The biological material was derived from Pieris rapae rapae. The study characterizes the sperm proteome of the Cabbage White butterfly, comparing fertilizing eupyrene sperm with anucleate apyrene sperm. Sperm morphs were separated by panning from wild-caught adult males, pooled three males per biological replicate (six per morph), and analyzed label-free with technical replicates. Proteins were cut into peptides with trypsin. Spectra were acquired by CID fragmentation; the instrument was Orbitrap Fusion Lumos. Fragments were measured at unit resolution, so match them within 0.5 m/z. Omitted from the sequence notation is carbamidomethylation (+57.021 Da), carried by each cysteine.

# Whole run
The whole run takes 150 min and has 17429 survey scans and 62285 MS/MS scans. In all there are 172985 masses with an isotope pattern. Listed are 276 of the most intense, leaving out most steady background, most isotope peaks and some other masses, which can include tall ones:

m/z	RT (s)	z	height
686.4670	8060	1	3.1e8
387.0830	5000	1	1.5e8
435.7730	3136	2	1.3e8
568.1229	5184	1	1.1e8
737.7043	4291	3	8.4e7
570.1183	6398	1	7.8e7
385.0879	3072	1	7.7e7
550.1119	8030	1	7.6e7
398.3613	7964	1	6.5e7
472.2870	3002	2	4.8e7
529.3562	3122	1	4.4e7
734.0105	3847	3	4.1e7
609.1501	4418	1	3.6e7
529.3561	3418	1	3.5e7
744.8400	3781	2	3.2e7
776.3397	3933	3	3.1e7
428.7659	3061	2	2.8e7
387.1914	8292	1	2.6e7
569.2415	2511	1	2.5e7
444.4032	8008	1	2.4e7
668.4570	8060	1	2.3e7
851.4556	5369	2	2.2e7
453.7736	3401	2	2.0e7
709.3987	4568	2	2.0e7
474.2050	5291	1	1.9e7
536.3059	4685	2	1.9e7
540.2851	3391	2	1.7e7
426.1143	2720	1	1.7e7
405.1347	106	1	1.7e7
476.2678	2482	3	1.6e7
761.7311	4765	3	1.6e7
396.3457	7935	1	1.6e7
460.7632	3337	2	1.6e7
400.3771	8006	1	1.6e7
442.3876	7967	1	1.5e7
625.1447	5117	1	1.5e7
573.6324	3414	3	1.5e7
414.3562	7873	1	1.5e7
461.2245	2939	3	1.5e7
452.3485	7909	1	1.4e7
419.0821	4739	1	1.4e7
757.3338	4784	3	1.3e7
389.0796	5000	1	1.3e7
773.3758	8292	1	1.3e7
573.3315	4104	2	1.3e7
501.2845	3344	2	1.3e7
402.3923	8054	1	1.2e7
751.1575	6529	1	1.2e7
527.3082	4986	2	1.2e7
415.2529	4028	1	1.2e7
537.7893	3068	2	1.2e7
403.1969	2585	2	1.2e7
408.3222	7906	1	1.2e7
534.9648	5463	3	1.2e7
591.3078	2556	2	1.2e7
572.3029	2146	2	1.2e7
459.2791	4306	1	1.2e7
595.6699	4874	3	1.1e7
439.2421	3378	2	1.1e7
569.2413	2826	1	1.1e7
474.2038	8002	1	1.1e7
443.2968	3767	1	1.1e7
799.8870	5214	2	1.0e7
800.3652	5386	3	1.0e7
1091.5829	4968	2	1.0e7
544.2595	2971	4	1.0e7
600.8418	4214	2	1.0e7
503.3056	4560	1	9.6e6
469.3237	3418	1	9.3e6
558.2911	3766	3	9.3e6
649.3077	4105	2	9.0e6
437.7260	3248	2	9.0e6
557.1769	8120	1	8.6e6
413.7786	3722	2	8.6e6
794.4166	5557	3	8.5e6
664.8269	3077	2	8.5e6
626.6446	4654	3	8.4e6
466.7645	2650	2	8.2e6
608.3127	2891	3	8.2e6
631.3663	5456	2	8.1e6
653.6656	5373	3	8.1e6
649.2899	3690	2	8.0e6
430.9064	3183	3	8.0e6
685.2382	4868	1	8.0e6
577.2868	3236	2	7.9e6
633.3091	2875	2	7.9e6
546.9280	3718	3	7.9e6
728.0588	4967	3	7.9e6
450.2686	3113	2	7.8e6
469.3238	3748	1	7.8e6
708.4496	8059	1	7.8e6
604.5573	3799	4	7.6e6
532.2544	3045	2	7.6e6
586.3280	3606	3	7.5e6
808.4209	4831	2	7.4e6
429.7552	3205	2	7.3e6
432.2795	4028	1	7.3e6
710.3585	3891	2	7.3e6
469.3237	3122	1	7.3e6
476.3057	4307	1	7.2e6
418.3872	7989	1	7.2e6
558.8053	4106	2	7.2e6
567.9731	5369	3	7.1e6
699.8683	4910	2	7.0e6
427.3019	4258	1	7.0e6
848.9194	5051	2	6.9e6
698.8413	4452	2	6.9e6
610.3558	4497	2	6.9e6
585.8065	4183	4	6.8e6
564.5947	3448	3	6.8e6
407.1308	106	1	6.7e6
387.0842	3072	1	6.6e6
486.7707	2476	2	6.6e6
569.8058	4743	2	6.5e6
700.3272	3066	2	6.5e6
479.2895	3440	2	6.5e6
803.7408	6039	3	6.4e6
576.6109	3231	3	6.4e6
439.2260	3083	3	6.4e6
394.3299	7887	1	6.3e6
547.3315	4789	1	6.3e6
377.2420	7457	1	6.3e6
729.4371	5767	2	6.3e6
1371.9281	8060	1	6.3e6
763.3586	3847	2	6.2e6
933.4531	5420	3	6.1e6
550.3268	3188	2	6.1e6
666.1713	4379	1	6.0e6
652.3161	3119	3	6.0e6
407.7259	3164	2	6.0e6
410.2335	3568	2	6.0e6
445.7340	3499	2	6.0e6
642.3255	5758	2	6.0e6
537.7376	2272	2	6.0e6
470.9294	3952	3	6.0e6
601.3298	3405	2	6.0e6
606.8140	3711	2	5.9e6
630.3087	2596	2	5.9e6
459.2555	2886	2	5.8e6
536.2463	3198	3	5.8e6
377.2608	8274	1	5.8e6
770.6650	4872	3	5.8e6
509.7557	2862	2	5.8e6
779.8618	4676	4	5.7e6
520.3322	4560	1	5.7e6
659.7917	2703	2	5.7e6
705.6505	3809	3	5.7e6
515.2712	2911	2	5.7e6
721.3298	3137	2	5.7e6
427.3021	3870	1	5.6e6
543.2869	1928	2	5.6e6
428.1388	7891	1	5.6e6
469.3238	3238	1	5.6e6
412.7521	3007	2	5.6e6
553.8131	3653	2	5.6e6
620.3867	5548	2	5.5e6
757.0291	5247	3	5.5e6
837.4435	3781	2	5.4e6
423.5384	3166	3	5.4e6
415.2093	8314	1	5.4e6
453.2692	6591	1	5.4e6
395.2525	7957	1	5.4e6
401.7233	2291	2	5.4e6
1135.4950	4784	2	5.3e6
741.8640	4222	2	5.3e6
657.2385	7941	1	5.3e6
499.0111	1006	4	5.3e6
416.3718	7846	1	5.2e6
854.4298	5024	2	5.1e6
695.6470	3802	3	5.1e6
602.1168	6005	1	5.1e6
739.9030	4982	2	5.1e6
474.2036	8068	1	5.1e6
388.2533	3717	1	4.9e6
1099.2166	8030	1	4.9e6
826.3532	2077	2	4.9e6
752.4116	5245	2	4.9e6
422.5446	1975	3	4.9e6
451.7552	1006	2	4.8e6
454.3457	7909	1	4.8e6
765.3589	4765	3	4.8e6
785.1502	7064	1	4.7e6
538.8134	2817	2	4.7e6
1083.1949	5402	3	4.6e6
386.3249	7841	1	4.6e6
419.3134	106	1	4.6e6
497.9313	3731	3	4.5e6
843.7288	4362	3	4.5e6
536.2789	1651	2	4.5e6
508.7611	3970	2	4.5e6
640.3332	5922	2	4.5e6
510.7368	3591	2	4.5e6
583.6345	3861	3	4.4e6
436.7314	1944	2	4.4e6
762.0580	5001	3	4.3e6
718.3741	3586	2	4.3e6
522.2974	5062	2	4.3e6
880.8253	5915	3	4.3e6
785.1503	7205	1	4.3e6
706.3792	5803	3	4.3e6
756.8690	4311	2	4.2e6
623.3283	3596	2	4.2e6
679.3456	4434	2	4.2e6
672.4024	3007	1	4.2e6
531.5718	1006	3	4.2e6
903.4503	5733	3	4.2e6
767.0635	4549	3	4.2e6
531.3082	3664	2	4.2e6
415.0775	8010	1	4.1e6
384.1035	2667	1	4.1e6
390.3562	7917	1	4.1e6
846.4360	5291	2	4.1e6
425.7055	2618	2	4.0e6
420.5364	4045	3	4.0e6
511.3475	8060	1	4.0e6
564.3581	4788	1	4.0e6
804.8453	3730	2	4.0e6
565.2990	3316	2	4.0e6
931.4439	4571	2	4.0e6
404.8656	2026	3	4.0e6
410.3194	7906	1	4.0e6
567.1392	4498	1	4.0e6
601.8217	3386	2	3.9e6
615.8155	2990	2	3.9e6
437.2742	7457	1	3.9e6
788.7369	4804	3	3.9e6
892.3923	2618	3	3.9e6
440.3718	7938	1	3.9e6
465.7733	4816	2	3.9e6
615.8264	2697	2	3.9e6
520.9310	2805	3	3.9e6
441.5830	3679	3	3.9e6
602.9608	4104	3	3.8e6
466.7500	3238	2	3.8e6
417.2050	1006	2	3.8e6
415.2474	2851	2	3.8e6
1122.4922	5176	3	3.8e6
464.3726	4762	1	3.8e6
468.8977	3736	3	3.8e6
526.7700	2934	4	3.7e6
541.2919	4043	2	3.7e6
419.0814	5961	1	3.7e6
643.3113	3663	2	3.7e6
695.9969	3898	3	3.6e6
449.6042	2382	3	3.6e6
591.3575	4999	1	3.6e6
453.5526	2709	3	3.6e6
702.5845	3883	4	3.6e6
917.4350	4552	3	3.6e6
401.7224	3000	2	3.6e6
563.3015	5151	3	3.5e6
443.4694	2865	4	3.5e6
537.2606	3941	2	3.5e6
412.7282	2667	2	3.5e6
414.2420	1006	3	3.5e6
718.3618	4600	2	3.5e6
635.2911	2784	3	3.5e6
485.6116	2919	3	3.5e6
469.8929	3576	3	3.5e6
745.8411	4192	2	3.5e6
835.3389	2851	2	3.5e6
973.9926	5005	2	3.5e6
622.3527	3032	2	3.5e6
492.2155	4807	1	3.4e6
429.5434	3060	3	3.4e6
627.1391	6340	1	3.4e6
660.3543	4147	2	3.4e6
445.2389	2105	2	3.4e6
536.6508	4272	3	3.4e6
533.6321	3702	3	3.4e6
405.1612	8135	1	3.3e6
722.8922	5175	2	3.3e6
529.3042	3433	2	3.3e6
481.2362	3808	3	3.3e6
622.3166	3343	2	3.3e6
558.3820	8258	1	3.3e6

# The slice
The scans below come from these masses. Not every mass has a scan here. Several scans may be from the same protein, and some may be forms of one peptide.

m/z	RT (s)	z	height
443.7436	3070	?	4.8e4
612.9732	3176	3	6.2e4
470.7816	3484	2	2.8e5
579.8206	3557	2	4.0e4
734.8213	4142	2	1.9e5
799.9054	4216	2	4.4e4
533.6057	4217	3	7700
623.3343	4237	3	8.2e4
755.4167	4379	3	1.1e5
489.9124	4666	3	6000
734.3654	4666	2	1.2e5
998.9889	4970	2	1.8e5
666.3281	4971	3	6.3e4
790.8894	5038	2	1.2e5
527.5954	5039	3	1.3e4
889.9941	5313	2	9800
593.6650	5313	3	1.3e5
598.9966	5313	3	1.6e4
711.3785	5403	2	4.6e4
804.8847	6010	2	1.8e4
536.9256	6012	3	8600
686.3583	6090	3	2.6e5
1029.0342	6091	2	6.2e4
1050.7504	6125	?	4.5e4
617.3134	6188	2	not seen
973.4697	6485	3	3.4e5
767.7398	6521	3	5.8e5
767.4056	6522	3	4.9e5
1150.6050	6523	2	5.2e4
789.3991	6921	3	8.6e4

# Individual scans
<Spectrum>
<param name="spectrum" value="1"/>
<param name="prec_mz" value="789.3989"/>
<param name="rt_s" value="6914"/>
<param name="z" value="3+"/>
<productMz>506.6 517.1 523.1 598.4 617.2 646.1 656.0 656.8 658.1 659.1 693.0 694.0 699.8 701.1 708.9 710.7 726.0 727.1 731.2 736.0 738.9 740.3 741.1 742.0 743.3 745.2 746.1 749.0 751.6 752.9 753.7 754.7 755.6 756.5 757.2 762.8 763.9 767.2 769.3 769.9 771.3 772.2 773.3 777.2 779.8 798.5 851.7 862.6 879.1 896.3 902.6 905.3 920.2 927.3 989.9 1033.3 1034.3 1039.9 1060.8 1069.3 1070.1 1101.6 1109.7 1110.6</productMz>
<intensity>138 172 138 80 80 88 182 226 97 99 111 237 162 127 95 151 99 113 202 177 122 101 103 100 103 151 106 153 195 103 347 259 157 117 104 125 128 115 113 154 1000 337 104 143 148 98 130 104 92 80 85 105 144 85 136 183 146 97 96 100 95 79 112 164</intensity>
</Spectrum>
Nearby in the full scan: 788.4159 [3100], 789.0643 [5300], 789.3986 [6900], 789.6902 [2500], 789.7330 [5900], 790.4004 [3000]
Ions assigned: 905.3 = y7, 1033.3 = y8, 617.2 = y10 2+, 920.2 = y15 2+, 658.1 = b6, 745.2 = b7, 989.9 = b17 2+, 1110.6 = b19 2+, 1101.6 = b19-H2O 2+, 1034.3 = y8 isotope
Proposed sequence: N(+0.98)IQGLMSLFQTVQEMQEQLK, 0.20; else NIQGLMSLFQTVQEMQEQLK selected as M+1, 0.15; else another sequence or form, 0.65

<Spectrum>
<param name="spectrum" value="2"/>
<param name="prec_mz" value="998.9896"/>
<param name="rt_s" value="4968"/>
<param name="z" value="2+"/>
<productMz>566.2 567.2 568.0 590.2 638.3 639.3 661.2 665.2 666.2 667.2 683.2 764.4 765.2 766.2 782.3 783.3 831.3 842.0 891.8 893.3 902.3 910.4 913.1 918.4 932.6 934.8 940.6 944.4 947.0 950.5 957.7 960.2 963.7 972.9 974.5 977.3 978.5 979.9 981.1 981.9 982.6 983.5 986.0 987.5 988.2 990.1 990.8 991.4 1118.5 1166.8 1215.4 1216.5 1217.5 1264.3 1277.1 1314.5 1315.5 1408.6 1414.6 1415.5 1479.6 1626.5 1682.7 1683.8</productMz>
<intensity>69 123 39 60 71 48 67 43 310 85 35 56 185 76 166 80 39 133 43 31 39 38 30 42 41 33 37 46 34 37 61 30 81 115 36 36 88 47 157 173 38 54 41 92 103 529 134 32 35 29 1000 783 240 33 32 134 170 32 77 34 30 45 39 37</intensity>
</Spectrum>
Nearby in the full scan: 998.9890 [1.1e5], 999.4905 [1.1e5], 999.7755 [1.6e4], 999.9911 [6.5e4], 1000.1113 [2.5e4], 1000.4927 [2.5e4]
Ions assigned: 590.2 = y6, 661.2 = y7, 831.3 = y9, 918.4 = y10, 1118.5 = y12, 1215.4 = y13, 1314.5 = y14, 1682.7 = y18, 842.0 = y18 2+, 934.8 = y19 2+, 683.2 = b6, 782.3 = b7, 987.5 = y11-H2O, 988.2 = y11-NH3, 566.2 = b5-H2O, 567.2 = b5-NH3, 665.2 = b6-H2O, 666.2 = b6-NH3, 764.4 = b7-H2O, 765.2 = b7-NH3, 974.5 = b9-H2O, 990.1 = p-H2O 2+, 990.8 = p-NH3 2+, 568.0 = b5-NH3 isotope, 667.2 = b6-NH3 isotope, 766.2 = b7-NH3 isotope, 783.3 = b7 isotope, 1216.5 = y13 isotope, 1683.8 = y18 isotope
Proposed sequence: QWGPDVVPLSSGLAAGDDGR, 0.99

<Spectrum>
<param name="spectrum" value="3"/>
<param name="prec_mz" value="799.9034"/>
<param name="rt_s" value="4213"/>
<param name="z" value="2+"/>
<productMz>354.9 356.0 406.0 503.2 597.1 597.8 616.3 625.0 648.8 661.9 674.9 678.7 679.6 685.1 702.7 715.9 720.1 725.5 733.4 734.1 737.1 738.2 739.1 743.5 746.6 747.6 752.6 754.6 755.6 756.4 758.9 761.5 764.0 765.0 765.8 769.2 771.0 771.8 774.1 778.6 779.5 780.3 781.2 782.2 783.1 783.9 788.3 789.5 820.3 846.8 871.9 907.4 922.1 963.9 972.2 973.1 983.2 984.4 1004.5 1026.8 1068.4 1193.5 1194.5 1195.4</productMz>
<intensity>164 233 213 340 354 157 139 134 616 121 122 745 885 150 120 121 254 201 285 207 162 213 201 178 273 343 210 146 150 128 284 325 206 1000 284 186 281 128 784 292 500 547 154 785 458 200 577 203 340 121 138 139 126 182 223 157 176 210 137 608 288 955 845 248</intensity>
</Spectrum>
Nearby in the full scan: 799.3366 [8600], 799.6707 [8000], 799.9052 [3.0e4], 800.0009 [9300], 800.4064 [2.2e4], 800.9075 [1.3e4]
Ions assigned: 733.4 = y7, 820.3 = y8, 983.2 = y9, 1193.5 = y11, 597.1 = y11 2+, 678.7 = y12 2+, 743.5 = y13 2+, 406.0 = b3, 616.3 = b5, 779.5 = b6, 503.2 = y5 or b4, 1194.5 = y11 isotope
Proposed sequence: LEYPIYSTEGGLTR, 0.99

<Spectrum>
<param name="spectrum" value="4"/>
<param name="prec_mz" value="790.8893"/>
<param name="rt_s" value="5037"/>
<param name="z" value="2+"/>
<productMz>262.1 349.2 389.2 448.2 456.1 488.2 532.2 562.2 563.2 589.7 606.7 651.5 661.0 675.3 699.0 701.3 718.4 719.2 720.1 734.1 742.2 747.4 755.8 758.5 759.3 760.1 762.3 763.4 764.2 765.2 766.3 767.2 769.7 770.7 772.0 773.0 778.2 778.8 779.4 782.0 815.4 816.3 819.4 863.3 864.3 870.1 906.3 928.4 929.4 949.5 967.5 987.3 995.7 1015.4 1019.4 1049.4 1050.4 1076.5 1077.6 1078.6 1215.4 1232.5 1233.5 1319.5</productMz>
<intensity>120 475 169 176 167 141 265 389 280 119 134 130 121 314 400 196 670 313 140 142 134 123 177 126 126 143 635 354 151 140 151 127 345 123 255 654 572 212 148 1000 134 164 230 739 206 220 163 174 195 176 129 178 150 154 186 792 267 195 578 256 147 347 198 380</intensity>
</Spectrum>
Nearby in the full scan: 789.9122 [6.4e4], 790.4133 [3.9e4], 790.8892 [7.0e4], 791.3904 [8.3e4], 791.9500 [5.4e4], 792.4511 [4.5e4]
Ions assigned: 262.1 = y2, 349.2 = y3, 448.2 = y4, 562.2 = y5, 675.3 = y6, 762.3 = y7, 863.3 = y8, 1049.4 = y9, 699.0 = y12 2+, 532.2 = b5, 718.4 = b6, 819.4 = b7, 906.3 = b8, 1019.4 = b9, 1232.5 = b11, 1319.5 = b12, 1215.4 = b11-NH3, 782.0 = p-H2O 2+, 719.2 = b6 isotope, 763.4 = y7 isotope, 864.3 = y8 isotope, 1050.4 = y9 isotope, 1233.5 = b11 isotope
Proposed sequence: AITDMWTSLNVSSR, 0.99

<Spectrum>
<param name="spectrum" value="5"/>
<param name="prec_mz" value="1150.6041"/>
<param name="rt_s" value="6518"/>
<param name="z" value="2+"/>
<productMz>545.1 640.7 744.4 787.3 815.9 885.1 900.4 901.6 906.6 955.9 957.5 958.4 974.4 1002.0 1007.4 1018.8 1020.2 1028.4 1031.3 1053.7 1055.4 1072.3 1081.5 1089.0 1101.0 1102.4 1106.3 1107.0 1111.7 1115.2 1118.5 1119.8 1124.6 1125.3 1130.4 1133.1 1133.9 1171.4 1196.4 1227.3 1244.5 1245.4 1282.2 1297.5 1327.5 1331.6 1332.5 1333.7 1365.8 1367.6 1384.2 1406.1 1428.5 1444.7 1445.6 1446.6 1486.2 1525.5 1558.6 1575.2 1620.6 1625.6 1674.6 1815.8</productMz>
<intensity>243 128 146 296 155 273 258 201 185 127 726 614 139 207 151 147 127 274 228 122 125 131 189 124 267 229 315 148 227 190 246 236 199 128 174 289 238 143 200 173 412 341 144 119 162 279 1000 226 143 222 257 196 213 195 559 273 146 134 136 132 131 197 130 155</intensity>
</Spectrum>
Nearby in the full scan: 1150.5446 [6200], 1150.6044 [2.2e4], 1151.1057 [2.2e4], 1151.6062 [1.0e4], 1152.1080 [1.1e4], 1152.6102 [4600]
Ions assigned: 787.3 = y7, 900.4 = y8, 957.5 = y9, 1028.4 = y10, 1244.5 = y12, 1331.6 = y13, 1444.7 = y14, 1245.4 = y12 isotope
Proposed sequence: LSSLVQDIISDTAGLQDAINAR, 0.90

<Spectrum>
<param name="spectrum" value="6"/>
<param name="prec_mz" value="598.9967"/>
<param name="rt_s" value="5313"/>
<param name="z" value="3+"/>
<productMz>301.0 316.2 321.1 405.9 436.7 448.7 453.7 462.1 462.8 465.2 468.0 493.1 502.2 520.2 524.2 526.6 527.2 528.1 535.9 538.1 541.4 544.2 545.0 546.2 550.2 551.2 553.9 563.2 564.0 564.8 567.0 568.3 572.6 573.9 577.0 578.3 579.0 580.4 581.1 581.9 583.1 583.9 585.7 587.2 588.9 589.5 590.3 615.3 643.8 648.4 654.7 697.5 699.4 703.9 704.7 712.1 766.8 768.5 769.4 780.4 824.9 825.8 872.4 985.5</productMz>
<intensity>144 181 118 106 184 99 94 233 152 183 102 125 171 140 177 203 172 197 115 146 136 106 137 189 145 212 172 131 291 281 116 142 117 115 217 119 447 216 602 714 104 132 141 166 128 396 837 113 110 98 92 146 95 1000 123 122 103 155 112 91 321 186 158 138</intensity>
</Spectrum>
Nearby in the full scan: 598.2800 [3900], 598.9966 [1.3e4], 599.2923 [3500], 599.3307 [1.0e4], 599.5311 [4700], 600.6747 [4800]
Ions assigned: 502.2 = y4, 615.3 = y5, 872.4 = y7, 436.7 = y7 2+, 985.5 = y8, 405.9 = b7 2+, 712.1 = b12 2+, 768.5 = b13 2+, 824.9 = b14 2+, 581.9 = b10-H2O 2+
Proposed sequence: LHNM(+15.99)NALLEQIELLK, 0.98

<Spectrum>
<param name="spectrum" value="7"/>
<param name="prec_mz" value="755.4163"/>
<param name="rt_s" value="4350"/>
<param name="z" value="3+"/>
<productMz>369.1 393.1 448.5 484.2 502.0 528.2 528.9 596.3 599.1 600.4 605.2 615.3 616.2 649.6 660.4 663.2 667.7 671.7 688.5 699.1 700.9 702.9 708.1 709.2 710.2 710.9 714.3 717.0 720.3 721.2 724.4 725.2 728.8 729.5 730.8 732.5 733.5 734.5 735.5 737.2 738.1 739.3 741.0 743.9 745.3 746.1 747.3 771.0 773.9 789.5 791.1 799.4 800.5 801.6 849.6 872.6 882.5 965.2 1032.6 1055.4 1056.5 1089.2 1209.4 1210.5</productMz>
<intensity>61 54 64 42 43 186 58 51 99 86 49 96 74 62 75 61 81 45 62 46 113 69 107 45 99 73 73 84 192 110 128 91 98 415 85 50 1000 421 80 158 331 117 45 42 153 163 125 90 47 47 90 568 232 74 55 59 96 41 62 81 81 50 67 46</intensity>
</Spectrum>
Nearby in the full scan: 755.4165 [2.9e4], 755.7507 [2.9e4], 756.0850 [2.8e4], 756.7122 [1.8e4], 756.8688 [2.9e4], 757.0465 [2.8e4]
Ions assigned: 615.3 = y5, 1055.4 = y9, 733.5 = y13 2+, 1032.6 = y18 2+, 799.4 = b7, 1209.4 = b11, 724.4 = y13-H2O 2+, 800.5 = b7 isotope, 1210.5 = b11 isotope
Proposed sequence: TVKEEVLPPSEPETILVVER, 0.90

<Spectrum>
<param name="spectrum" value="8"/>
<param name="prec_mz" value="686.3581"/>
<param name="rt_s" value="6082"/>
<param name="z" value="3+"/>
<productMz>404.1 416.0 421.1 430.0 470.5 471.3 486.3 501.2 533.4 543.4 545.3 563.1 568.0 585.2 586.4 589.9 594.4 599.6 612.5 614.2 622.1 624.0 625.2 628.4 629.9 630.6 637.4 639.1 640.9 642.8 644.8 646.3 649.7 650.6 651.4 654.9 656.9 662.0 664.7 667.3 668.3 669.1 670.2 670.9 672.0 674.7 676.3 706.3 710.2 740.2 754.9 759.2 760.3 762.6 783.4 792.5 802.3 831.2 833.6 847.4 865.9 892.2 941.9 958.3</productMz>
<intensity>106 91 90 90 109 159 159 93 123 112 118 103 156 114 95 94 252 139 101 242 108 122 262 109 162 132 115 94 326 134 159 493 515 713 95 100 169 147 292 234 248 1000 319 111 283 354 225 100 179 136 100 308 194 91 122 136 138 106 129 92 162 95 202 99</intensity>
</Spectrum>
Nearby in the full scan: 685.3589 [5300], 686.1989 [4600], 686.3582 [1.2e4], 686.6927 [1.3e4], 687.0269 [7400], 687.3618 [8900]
Ions assigned: 416.0 = y3, 646.3 = y5, 759.2 = y6, 958.3 = y8, 585.2 = b5, 486.3 = b8 2+, 614.2 = b10 2+, 649.7 = b11 2+, 706.3 = b12 2+, 941.9 = b16 2+, 640.9 = b11-H2O 2+, 760.3 = y6 isotope
Proposed sequence: LTLQESLWQQALDDIQR, 0.98

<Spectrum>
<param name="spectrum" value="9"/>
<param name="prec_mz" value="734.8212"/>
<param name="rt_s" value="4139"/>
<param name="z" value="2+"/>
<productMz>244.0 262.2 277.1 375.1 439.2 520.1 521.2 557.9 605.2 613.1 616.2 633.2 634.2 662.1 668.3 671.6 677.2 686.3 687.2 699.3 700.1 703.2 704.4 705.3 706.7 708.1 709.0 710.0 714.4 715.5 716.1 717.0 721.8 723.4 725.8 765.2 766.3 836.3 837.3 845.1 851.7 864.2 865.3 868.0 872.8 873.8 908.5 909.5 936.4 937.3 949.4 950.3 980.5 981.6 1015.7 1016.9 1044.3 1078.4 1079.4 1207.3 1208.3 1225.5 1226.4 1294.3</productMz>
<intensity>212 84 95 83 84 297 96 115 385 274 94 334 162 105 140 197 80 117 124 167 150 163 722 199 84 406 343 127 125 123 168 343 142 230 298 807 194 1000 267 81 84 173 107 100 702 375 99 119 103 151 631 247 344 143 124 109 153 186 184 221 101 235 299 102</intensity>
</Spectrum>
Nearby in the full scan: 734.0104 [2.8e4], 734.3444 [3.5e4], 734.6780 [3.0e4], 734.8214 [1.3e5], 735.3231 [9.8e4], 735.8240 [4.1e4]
Ions assigned: 262.2 = y2, 375.1 = y3, 605.2 = y5, 765.2 = y6, 836.3 = y7, 949.4 = y8, 1078.4 = y9, 1225.5 = y10, 677.2 = y11 2+, 244.0 = b2, 520.1 = b4, 633.2 = b5, 704.4 = b6, 864.2 = b7, 1294.3 = b11, 616.2 = b5-NH3, 686.3 = b6-H2O, 687.2 = b6-NH3, 725.8 = p-H2O 2+, 521.2 = b4 isotope, 634.2 = b5 isotope, 705.3 = b6 isotope, 766.3 = y6 isotope, 837.3 = y7 isotope, 865.3 = b7 isotope, 950.3 = y8 isotope
Proposed sequence: DQFELACDDLSR, 0.99

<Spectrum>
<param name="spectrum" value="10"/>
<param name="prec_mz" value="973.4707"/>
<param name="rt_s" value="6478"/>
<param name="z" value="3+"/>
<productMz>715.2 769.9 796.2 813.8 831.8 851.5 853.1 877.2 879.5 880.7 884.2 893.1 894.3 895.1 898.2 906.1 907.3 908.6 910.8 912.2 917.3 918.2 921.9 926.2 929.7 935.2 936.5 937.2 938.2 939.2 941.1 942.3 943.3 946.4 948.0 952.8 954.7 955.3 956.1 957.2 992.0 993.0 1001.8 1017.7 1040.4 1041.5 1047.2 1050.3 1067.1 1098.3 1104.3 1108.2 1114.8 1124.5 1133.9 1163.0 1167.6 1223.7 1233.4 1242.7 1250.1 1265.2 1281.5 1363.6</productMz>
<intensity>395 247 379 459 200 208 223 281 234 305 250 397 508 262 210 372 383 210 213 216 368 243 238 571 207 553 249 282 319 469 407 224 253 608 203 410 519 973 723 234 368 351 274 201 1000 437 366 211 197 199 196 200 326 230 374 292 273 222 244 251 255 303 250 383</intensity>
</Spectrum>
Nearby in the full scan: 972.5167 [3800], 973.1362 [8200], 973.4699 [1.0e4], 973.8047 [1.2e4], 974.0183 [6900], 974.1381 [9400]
Ions assigned: -
Proposed sequence: unidentified

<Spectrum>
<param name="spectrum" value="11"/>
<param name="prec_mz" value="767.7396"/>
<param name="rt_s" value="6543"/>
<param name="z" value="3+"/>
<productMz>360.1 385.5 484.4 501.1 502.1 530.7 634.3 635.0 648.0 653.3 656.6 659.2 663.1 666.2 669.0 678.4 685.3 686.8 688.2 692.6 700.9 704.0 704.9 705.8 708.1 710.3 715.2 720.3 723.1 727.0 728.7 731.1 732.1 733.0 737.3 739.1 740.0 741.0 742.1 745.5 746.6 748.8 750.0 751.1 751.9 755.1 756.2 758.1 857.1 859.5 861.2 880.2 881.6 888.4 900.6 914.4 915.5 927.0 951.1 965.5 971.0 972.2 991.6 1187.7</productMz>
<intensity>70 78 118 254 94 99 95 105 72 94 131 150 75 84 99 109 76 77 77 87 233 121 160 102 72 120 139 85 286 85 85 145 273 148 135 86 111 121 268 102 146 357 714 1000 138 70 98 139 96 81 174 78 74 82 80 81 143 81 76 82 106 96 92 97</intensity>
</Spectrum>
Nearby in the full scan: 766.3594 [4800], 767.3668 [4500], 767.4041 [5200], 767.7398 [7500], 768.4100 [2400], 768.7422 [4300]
Ions assigned: 360.1 = y3, 659.2 = y6, 900.6 = y8, 666.2 = y13 2+, 723.1 = y14 2+, 700.9 = b14 2+, 914.4 = b18 2+, 971.0 = b19 2+, 748.8 = b15-H2O 2+
Proposed sequence: LSSLVQDIISDTAGLQDAINAR selected as M+1, 0.60; else another sequence or form, 0.40

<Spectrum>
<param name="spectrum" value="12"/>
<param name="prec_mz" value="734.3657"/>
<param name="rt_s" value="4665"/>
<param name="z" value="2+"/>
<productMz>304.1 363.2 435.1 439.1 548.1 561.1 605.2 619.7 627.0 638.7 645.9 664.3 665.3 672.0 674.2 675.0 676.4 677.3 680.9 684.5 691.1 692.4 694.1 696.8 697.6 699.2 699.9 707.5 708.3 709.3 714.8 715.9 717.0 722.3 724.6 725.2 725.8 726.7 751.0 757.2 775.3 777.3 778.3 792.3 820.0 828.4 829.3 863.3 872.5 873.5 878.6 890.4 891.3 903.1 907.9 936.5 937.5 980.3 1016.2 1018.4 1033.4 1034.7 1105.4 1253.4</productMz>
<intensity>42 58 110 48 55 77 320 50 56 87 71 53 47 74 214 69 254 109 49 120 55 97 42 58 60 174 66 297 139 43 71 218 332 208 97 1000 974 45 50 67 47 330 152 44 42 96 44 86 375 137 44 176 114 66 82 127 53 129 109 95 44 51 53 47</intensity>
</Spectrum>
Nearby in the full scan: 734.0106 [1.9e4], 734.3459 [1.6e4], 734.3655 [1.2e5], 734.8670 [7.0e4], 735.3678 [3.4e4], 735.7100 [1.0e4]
Ions assigned: 304.1 = y2, 435.1 = y3, 605.2 = y5, 676.4 = y6, 777.3 = y7, 890.4 = y8, 1018.4 = y9, 363.2 = b3, 792.3 = b7, 863.3 = b8, 1033.4 = b10, 561.1 = b5-NH3, 674.2 = b6-NH3, 775.3 = b7-NH3, 725.2 = p-H2O 2+, 677.3 = y6 isotope, 778.3 = y7 isotope, 891.3 = y8 isotope
Proposed sequence: QSFSQLTAGLMER, 0.99

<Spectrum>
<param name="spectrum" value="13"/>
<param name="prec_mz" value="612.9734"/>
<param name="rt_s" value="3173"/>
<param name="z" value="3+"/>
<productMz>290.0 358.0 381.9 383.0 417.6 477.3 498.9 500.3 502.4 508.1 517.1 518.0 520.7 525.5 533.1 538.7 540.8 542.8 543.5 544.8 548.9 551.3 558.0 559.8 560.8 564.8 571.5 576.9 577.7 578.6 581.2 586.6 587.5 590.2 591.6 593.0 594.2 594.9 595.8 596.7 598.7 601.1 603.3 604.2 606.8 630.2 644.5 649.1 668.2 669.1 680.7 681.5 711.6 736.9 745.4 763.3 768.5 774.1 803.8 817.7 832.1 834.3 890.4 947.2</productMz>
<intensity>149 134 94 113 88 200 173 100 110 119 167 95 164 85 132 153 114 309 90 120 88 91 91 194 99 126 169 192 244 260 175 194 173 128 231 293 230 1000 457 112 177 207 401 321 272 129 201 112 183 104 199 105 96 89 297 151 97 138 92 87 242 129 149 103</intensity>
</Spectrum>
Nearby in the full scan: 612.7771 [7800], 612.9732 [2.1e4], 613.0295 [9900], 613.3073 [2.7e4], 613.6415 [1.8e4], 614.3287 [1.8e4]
Ions assigned: 763.3 = y6, 834.3 = y7, 594.9 = y10 2+, 477.3 = b4, 381.9 = b7 2+, 890.4 = b8, 502.4 = b9 2+, 832.1 = b15 2+
Proposed sequence: (-17.03)-QVHETALQLASEKEDR, 0.99

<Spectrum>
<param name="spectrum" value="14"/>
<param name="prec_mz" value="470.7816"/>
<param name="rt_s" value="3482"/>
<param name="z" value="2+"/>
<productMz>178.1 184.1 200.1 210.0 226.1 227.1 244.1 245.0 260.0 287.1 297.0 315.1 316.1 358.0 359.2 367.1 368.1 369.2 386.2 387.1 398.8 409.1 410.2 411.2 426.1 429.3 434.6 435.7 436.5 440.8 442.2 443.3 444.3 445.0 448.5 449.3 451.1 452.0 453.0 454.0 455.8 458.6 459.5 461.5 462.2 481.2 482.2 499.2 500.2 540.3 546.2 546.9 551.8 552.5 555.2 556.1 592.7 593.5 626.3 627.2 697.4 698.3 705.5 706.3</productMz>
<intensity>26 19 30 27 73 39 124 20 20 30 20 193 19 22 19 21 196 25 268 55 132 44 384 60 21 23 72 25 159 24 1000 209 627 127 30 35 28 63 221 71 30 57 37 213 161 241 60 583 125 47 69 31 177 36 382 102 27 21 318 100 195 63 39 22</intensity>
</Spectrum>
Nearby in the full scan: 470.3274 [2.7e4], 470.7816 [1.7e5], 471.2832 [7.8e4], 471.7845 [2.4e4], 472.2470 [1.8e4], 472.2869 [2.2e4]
Ions assigned: 442.2 = y4, 555.2 = y5, 626.3 = y6, 697.4 = y7, 398.8 = y8 2+, 244.1 = b3, 315.1 = b4, 386.2 = b5, 499.2 = b6, 226.1 = b3-H2O, 297.0 = b4-H2O, 368.1 = b5-H2O, 481.2 = b6-H2O, 287.1 = a4, 461.5 = p-H2O 2+, 369.2 = b5-H2O isotope, 387.1 = b5 isotope, 443.3 = y4 isotope, 482.2 = b6-H2O isotope, 500.2 = b6 isotope, 556.1 = y5 isotope, 627.2 = y6 isotope, 698.3 = y7 isotope
Proposed sequence: GSVAALPLGR, 0.99

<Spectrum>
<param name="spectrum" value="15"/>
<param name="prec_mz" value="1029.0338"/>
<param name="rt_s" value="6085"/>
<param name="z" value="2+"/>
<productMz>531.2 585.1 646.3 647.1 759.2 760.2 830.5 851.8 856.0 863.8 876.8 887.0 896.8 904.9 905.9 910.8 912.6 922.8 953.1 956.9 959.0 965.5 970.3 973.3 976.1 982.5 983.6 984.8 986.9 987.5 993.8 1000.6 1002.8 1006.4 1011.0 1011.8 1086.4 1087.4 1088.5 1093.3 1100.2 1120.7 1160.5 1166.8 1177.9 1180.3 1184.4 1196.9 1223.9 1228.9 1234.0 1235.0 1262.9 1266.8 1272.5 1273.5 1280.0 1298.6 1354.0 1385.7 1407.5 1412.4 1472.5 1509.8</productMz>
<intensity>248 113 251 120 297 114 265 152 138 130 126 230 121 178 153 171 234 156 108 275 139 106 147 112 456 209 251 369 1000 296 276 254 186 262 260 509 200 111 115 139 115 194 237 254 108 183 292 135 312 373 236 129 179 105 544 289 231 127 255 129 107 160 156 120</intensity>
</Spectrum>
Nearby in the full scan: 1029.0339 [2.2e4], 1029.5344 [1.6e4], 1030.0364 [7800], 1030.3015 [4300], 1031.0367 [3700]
The same neutral mass as scan 8, in a different charge state and at about the same time. Shared peaks include that scan's b5, y5 and y6.
Ions assigned: 531.2 = y4, 646.3 = y5, 759.2 = y6, 830.5 = y7, 1086.4 = y9, 1272.5 = y10, 1385.7 = y11, 1472.5 = y12, 585.1 = b5, 1298.6 = b11, 647.1 = y5 isotope, 760.2 = y6 isotope, 1087.4 = y9 isotope, 1273.5 = y10 isotope
Proposed sequence: LTLQESLWQQALDDIQR, 0.99

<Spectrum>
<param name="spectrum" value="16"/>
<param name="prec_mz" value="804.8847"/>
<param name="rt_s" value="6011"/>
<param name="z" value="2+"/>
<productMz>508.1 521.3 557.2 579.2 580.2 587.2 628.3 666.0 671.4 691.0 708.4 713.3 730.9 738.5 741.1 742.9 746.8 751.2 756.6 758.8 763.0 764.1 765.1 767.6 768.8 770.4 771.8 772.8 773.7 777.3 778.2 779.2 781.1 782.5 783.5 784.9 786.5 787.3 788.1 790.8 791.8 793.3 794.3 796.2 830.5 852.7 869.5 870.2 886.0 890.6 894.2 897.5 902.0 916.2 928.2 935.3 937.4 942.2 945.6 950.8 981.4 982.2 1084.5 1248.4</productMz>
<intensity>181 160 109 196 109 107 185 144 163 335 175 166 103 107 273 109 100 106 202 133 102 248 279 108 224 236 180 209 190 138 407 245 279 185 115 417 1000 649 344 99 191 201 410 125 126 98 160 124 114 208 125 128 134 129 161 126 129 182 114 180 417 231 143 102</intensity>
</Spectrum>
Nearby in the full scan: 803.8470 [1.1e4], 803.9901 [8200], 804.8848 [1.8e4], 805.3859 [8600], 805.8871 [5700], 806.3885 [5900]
Ions assigned: 508.1 = y4, 579.2 = y5, 765.1 = y6, 894.2 = y7, 981.4 = y8, 691.0 = y12 2+, 628.3 = b6, 1248.4 = b11, 1084.5 = b10-NH3, 982.2 = y8 isotope
Proposed sequence: DLATNLSEWAFGER, 0.90

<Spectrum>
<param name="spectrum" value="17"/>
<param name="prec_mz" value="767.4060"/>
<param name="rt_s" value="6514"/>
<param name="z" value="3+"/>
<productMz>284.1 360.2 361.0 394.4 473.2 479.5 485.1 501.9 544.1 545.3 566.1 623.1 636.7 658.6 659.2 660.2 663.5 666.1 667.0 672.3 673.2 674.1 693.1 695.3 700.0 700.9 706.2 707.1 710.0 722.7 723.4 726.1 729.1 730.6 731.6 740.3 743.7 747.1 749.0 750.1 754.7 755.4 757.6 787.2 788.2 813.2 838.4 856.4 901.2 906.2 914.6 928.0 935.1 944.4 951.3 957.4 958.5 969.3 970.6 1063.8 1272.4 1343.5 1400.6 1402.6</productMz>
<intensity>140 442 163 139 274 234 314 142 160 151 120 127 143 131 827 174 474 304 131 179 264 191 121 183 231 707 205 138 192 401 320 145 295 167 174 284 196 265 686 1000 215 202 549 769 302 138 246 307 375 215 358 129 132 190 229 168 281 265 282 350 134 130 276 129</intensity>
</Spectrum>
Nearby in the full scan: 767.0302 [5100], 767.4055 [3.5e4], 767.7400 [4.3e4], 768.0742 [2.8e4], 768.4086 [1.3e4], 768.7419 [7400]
Ions assigned: 360.2 = y3, 473.2 = y4, 544.1 = y5, 659.2 = y6, 787.2 = y7, 394.4 = y7 2+, 957.4 = y9, 623.1 = y12 2+, 666.1 = y13 2+, 722.7 = y14 2+, 901.2 = y17 2+, 856.4 = b8, 969.3 = b9, 636.7 = b12 2+, 1343.5 = b13, 672.3 = b13 2+, 1400.6 = b14, 700.9 = b14 2+, 757.6 = b15 2+, 914.6 = b18 2+, 1063.8 = b21 2+, 838.4 = b8-H2O, 663.5 = b13-H2O 2+, 660.2 = y6 isotope, 788.2 = y7 isotope
Proposed sequence: LSSLVQDIISDTAGLQDAINAR, 0.99

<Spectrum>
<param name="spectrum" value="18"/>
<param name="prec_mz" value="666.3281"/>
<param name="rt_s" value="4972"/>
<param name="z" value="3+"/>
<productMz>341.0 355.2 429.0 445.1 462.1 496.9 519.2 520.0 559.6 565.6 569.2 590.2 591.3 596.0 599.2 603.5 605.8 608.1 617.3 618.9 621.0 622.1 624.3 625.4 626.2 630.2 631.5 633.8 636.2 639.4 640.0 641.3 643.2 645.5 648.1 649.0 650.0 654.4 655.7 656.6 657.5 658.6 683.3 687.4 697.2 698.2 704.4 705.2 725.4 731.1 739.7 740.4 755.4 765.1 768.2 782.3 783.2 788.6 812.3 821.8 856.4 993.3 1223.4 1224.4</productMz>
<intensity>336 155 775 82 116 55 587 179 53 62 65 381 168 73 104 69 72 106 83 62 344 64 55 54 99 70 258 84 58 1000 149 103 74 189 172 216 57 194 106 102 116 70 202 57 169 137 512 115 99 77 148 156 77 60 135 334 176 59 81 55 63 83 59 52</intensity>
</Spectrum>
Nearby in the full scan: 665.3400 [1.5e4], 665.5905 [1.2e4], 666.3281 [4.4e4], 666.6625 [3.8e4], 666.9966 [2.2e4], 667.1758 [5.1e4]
Same neutral mass as scan 2, in a different charge state and at about the same time. Shared peaks include that scan's b6, b7 and y6.
Ions assigned: 462.1 = y4, 519.2 = y5, 590.2 = y6, 559.6 = y12 2+, 765.1 = y16 2+, 683.3 = b6, 782.3 = b7, 1223.4 = b12, 704.4 = b14 2+, 739.7 = b15 2+, 768.2 = b16 2+, 445.1 = y4-NH3, 643.2 = y7-H2O, 649.0 = y14-H2O 2+, 355.2 = b3-NH3, 603.5 = b12-H2O 2+, 731.1 = b15-H2O 2+, 520.0 = y5 isotope, 591.3 = y6 isotope, 783.2 = b7 isotope, 1224.4 = b12 isotope
Proposed sequence: QWGPDVVPLSSGLAAGDDGR, 0.90

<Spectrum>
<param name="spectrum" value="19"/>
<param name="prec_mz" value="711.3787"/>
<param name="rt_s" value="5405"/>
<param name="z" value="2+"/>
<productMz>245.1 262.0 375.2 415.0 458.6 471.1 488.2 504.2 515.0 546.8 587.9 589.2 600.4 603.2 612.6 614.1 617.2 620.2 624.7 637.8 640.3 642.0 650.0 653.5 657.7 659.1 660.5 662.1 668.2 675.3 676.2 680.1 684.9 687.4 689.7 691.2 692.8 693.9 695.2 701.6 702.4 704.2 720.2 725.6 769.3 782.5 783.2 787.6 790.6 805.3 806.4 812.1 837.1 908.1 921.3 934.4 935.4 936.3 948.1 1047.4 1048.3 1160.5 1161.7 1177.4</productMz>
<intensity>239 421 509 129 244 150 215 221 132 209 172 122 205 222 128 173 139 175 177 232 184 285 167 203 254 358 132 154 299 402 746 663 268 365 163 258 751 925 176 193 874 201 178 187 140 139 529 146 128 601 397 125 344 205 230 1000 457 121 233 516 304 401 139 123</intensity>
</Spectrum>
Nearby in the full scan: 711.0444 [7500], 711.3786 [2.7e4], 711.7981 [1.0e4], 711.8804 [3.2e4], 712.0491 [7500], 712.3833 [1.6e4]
Ions assigned: 504.2 = y4, 603.2 = y5, 704.2 = y6, 805.3 = y7, 934.4 = y8, 1047.4 = y9, 1160.5 = y10, 637.8 = y11 2+, 262.0 = b2, 488.2 = b4, 617.2 = b5, 245.1 = b2-NH3, 471.1 = b4-NH3, 589.2 = a5, 375.2 = y3 or b3, 702.4 = p-H2O 2+, 806.4 = y7 isotope, 935.4 = y8 isotope, 1048.3 = y9 isotope, 1161.7 = y10 isotope
Proposed sequence: FNLLETTVEDLK, 0.99

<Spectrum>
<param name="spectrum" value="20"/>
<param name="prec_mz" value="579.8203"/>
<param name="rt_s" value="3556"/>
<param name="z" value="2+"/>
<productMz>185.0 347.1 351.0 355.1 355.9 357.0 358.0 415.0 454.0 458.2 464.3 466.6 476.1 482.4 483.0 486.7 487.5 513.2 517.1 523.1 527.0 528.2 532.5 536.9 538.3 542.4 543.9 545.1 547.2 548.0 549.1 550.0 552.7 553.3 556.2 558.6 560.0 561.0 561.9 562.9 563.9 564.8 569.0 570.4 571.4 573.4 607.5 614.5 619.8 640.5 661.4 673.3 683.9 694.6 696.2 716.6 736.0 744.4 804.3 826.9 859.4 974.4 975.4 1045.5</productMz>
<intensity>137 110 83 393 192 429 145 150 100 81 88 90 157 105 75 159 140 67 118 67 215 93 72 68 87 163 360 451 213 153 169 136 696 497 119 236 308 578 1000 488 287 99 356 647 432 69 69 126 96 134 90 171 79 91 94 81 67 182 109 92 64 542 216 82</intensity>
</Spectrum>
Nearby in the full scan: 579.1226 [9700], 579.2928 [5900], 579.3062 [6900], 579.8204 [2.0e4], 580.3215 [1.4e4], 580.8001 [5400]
Ions assigned: 347.1 = y3, 673.3 = y6, 744.4 = y7, 859.4 = y8, 974.4 = y9, 1045.5 = y10, 523.1 = y10 2+, 185.0 = b2, 415.0 = b4, 696.2 = b7-NH3, 570.4 = p-H2O 2+, 975.4 = y9 isotope
Proposed sequence: LADDANLVLSK, 0.99

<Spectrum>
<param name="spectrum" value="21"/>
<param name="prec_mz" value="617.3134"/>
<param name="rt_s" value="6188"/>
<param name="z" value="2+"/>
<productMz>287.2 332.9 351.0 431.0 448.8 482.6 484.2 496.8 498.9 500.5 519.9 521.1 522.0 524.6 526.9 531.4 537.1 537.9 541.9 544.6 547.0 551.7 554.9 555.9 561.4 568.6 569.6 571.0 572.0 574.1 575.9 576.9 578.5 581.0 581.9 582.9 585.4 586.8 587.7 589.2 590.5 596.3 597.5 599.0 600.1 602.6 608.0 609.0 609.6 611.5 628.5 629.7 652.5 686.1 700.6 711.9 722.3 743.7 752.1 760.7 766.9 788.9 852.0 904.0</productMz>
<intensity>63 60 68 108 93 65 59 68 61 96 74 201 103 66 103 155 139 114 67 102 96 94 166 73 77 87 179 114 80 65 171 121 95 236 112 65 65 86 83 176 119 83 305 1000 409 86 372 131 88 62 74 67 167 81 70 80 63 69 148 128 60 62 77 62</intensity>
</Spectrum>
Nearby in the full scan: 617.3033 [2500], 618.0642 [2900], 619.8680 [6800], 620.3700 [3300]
Ions assigned: -
Proposed sequence: no reliable match

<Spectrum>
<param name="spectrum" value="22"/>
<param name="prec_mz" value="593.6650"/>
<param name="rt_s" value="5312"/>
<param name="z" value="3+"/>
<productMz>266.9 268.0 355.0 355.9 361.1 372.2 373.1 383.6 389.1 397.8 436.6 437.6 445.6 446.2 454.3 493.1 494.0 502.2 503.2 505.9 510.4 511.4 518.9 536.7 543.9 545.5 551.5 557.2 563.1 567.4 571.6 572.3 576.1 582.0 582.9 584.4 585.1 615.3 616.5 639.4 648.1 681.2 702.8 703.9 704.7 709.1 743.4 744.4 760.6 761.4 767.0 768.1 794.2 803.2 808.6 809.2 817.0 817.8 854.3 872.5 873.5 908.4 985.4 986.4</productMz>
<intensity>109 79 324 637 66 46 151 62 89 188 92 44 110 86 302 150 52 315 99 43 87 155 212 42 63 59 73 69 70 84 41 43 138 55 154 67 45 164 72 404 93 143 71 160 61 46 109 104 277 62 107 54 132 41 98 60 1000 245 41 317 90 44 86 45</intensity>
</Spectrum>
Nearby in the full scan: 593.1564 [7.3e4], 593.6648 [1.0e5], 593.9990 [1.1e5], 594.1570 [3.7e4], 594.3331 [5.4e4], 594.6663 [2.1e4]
Against scan 6, this peptide measures about 16.00 Da lighter. Shared peaks include scan 6's y4, y5, y7, y7 2+ and y8. Shifted by that mass, divided by the ion's charge: that scan's b7 2+ to 397.8, b12 2+ to 703.9, b13 2+ to 760.6, b14 2+ to 817.0.
Ions assigned: 373.1 = y3, 502.2 = y4, 615.3 = y5, 743.4 = y6, 372.2 = y6 2+, 872.5 = y7, 436.6 = y7 2+, 985.4 = y8, 493.1 = y8 2+, 681.2 = b6, 794.2 = b7, 397.8 = b7 2+, 454.3 = b8 2+, 518.9 = b9 2+, 582.9 = b10 2+, 639.4 = b11 2+, 703.9 = b12 2+, 760.6 = b13 2+, 817.0 = b14 2+, 355.0 = y3-H2O, 503.2 = y4 isotope, 616.5 = y5 isotope, 873.5 = y7 isotope, 986.4 = y8 isotope
Proposed sequence: LHNMNALLEQIELLK, 0.99

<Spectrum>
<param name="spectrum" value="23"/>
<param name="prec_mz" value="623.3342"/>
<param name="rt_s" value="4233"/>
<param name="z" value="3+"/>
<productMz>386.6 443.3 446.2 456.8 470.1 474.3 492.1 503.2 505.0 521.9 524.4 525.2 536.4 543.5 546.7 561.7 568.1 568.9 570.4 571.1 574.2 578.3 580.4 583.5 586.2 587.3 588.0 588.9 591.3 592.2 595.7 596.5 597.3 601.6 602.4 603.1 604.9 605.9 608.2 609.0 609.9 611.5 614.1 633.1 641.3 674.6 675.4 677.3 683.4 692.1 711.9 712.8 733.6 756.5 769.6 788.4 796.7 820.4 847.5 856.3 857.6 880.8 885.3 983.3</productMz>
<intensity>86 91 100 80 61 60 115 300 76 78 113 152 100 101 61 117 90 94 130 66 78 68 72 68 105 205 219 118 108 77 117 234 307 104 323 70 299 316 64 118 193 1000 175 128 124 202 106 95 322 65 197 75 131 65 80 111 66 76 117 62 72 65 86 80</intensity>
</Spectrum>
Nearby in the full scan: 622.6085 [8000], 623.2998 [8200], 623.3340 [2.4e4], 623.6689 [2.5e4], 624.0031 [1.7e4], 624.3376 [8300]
Compared with scan 3, this peptide measures about 269.19 Da heavier. Shared peaks include that scan's y7, y8, y9 and y11 2+. Moved by the same mass: scan 3's b5 to 885.3 (b7 here).
Ions assigned: 446.2 = y4, 503.2 = y5, 733.6 = y7, 820.4 = y8, 983.3 = y9, 492.1 = y9 2+, 597.3 = y11 2+, 885.3 = b7, 443.3 = b7 2+, 525.2 = b8 2+, 683.4 = b11 2+, 711.9 = b12 2+, 847.5 = b15 2+
Proposed sequence: LRLEYPIYSTEGGLTR, 0.99

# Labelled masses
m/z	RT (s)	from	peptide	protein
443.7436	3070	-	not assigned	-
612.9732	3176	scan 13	(-17.03)-QVHETALQLASEKEDR	DUF4795 domain-containing protein (A0A821N5I8)
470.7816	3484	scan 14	GSVAALPLGR	DUF4795 domain-containing protein (A0A821N5I8)
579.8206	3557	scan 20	LADDANLVLSK	Dolichyl-diphosphooligosaccharide--protein glycosyltransferase 48 kDa subunit (A0A9P0SMK4)
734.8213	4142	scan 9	DQFELACDDLSR	DUF4795 domain-containing protein (A0A821N5I8)
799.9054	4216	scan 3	LEYPIYSTEGGLTR	Uncharacterized protein (A0A9P0TVA1)
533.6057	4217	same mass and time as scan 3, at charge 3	LEYPIYSTEGGLTR	Uncharacterized protein (A0A9P0TVA1)
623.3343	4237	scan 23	LRLEYPIYSTEGGLTR	Uncharacterized protein (A0A9P0TVA1)
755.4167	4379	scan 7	TVKEEVLPPSEPETILVVER	DUF4795 domain-containing protein (A0A821N5I8)
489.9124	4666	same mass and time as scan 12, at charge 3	QSFSQLTAGLMER	DUF4795 domain-containing protein (A0A821N5I8)
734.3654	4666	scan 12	QSFSQLTAGLMER	DUF4795 domain-containing protein (A0A821N5I8)
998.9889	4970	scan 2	QWGPDVVPLSSGLAAGDDGR	a variant or close relative of DUF4795 domain-containing protein (A0A821N5I8)
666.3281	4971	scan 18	QWGPDVVPLSSGLAAGDDGR	a variant or close relative of DUF4795 domain-containing protein (A0A821N5I8)
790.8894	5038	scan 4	AITDMWTSLNVSSR	DUF4795 domain-containing protein (A0A821N5I8)
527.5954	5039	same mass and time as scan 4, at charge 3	AITDMWTSLNVSSR	DUF4795 domain-containing protein (A0A821N5I8)
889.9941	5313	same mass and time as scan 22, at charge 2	LHNMNALLEQIELLK	DUF4795 domain-containing protein (A0A821N5I8)
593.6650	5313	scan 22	LHNMNALLEQIELLK	DUF4795 domain-containing protein (A0A821N5I8)
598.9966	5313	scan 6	LHNM(+15.99)NALLEQIELLK	DUF4795 domain-containing protein (A0A821N5I8)
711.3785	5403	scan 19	FNLLETTVEDLK	DUF4795 domain-containing protein (A0A821N5I8)
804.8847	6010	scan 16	DLATNLSEWAFGER	Dolichyl-diphosphooligosaccharide--protein glycosyltransferase 48 kDa subunit (A0A9P0SMK4)
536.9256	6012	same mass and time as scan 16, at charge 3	DLATNLSEWAFGER	Dolichyl-diphosphooligosaccharide--protein glycosyltransferase 48 kDa subunit (A0A9P0SMK4)
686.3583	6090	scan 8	LTLQESLWQQALDDIQR	DUF4795 domain-containing protein (A0A821N5I8)
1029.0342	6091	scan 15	LTLQESLWQQALDDIQR	DUF4795 domain-containing protein (A0A821N5I8)
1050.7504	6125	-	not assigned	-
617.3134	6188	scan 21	not assigned	-
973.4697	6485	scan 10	not assigned	-
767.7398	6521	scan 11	LSSLVQDIISDTAGLQDAINAR selected as M+1 (uncertain)	DUF4795 domain-containing protein (A0A821N5I8), if the peptide is right
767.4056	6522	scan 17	LSSLVQDIISDTAGLQDAINAR	DUF4795 domain-containing protein (A0A821N5I8)
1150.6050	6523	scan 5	LSSLVQDIISDTAGLQDAINAR	DUF4795 domain-containing protein (A0A821N5I8)
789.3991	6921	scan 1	N(+0.98)IQGLMSLFQTVQEMQEQLK (only a guess)	DUF4795 domain-containing protein (A0A821N5I8), if the peptide is right

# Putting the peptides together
- Scans 2, 4, 5, 6, 7, 8, 9, 12, 13, 14, 15, 17, 18, 19 and 22: 11 peptides of DUF4795 domain-containing protein (PMACD_LOCUS2317, A0A821N5I8, Pieris macdunnoughi) or of its close relatives. Scans 1 and 11 may belong here too.
- Scans 3 and 23: 2 peptides of Uncharacterized protein (PIBRA_LOCUS11926, A0A9P0TVA1, Pieris brassicae). These scans cover residues 30-45 of its 365 residues.
- Scans 16 and 20: 2 peptides of Dolichyl-diphosphooligosaccharide--protein glycosyltransferase 48 kDa subunit (PIBRA_LOCUS706, A0A9P0SMK4, Pieris brassicae). These scans cover residues 53-63 and 265-278 of its 492 residues.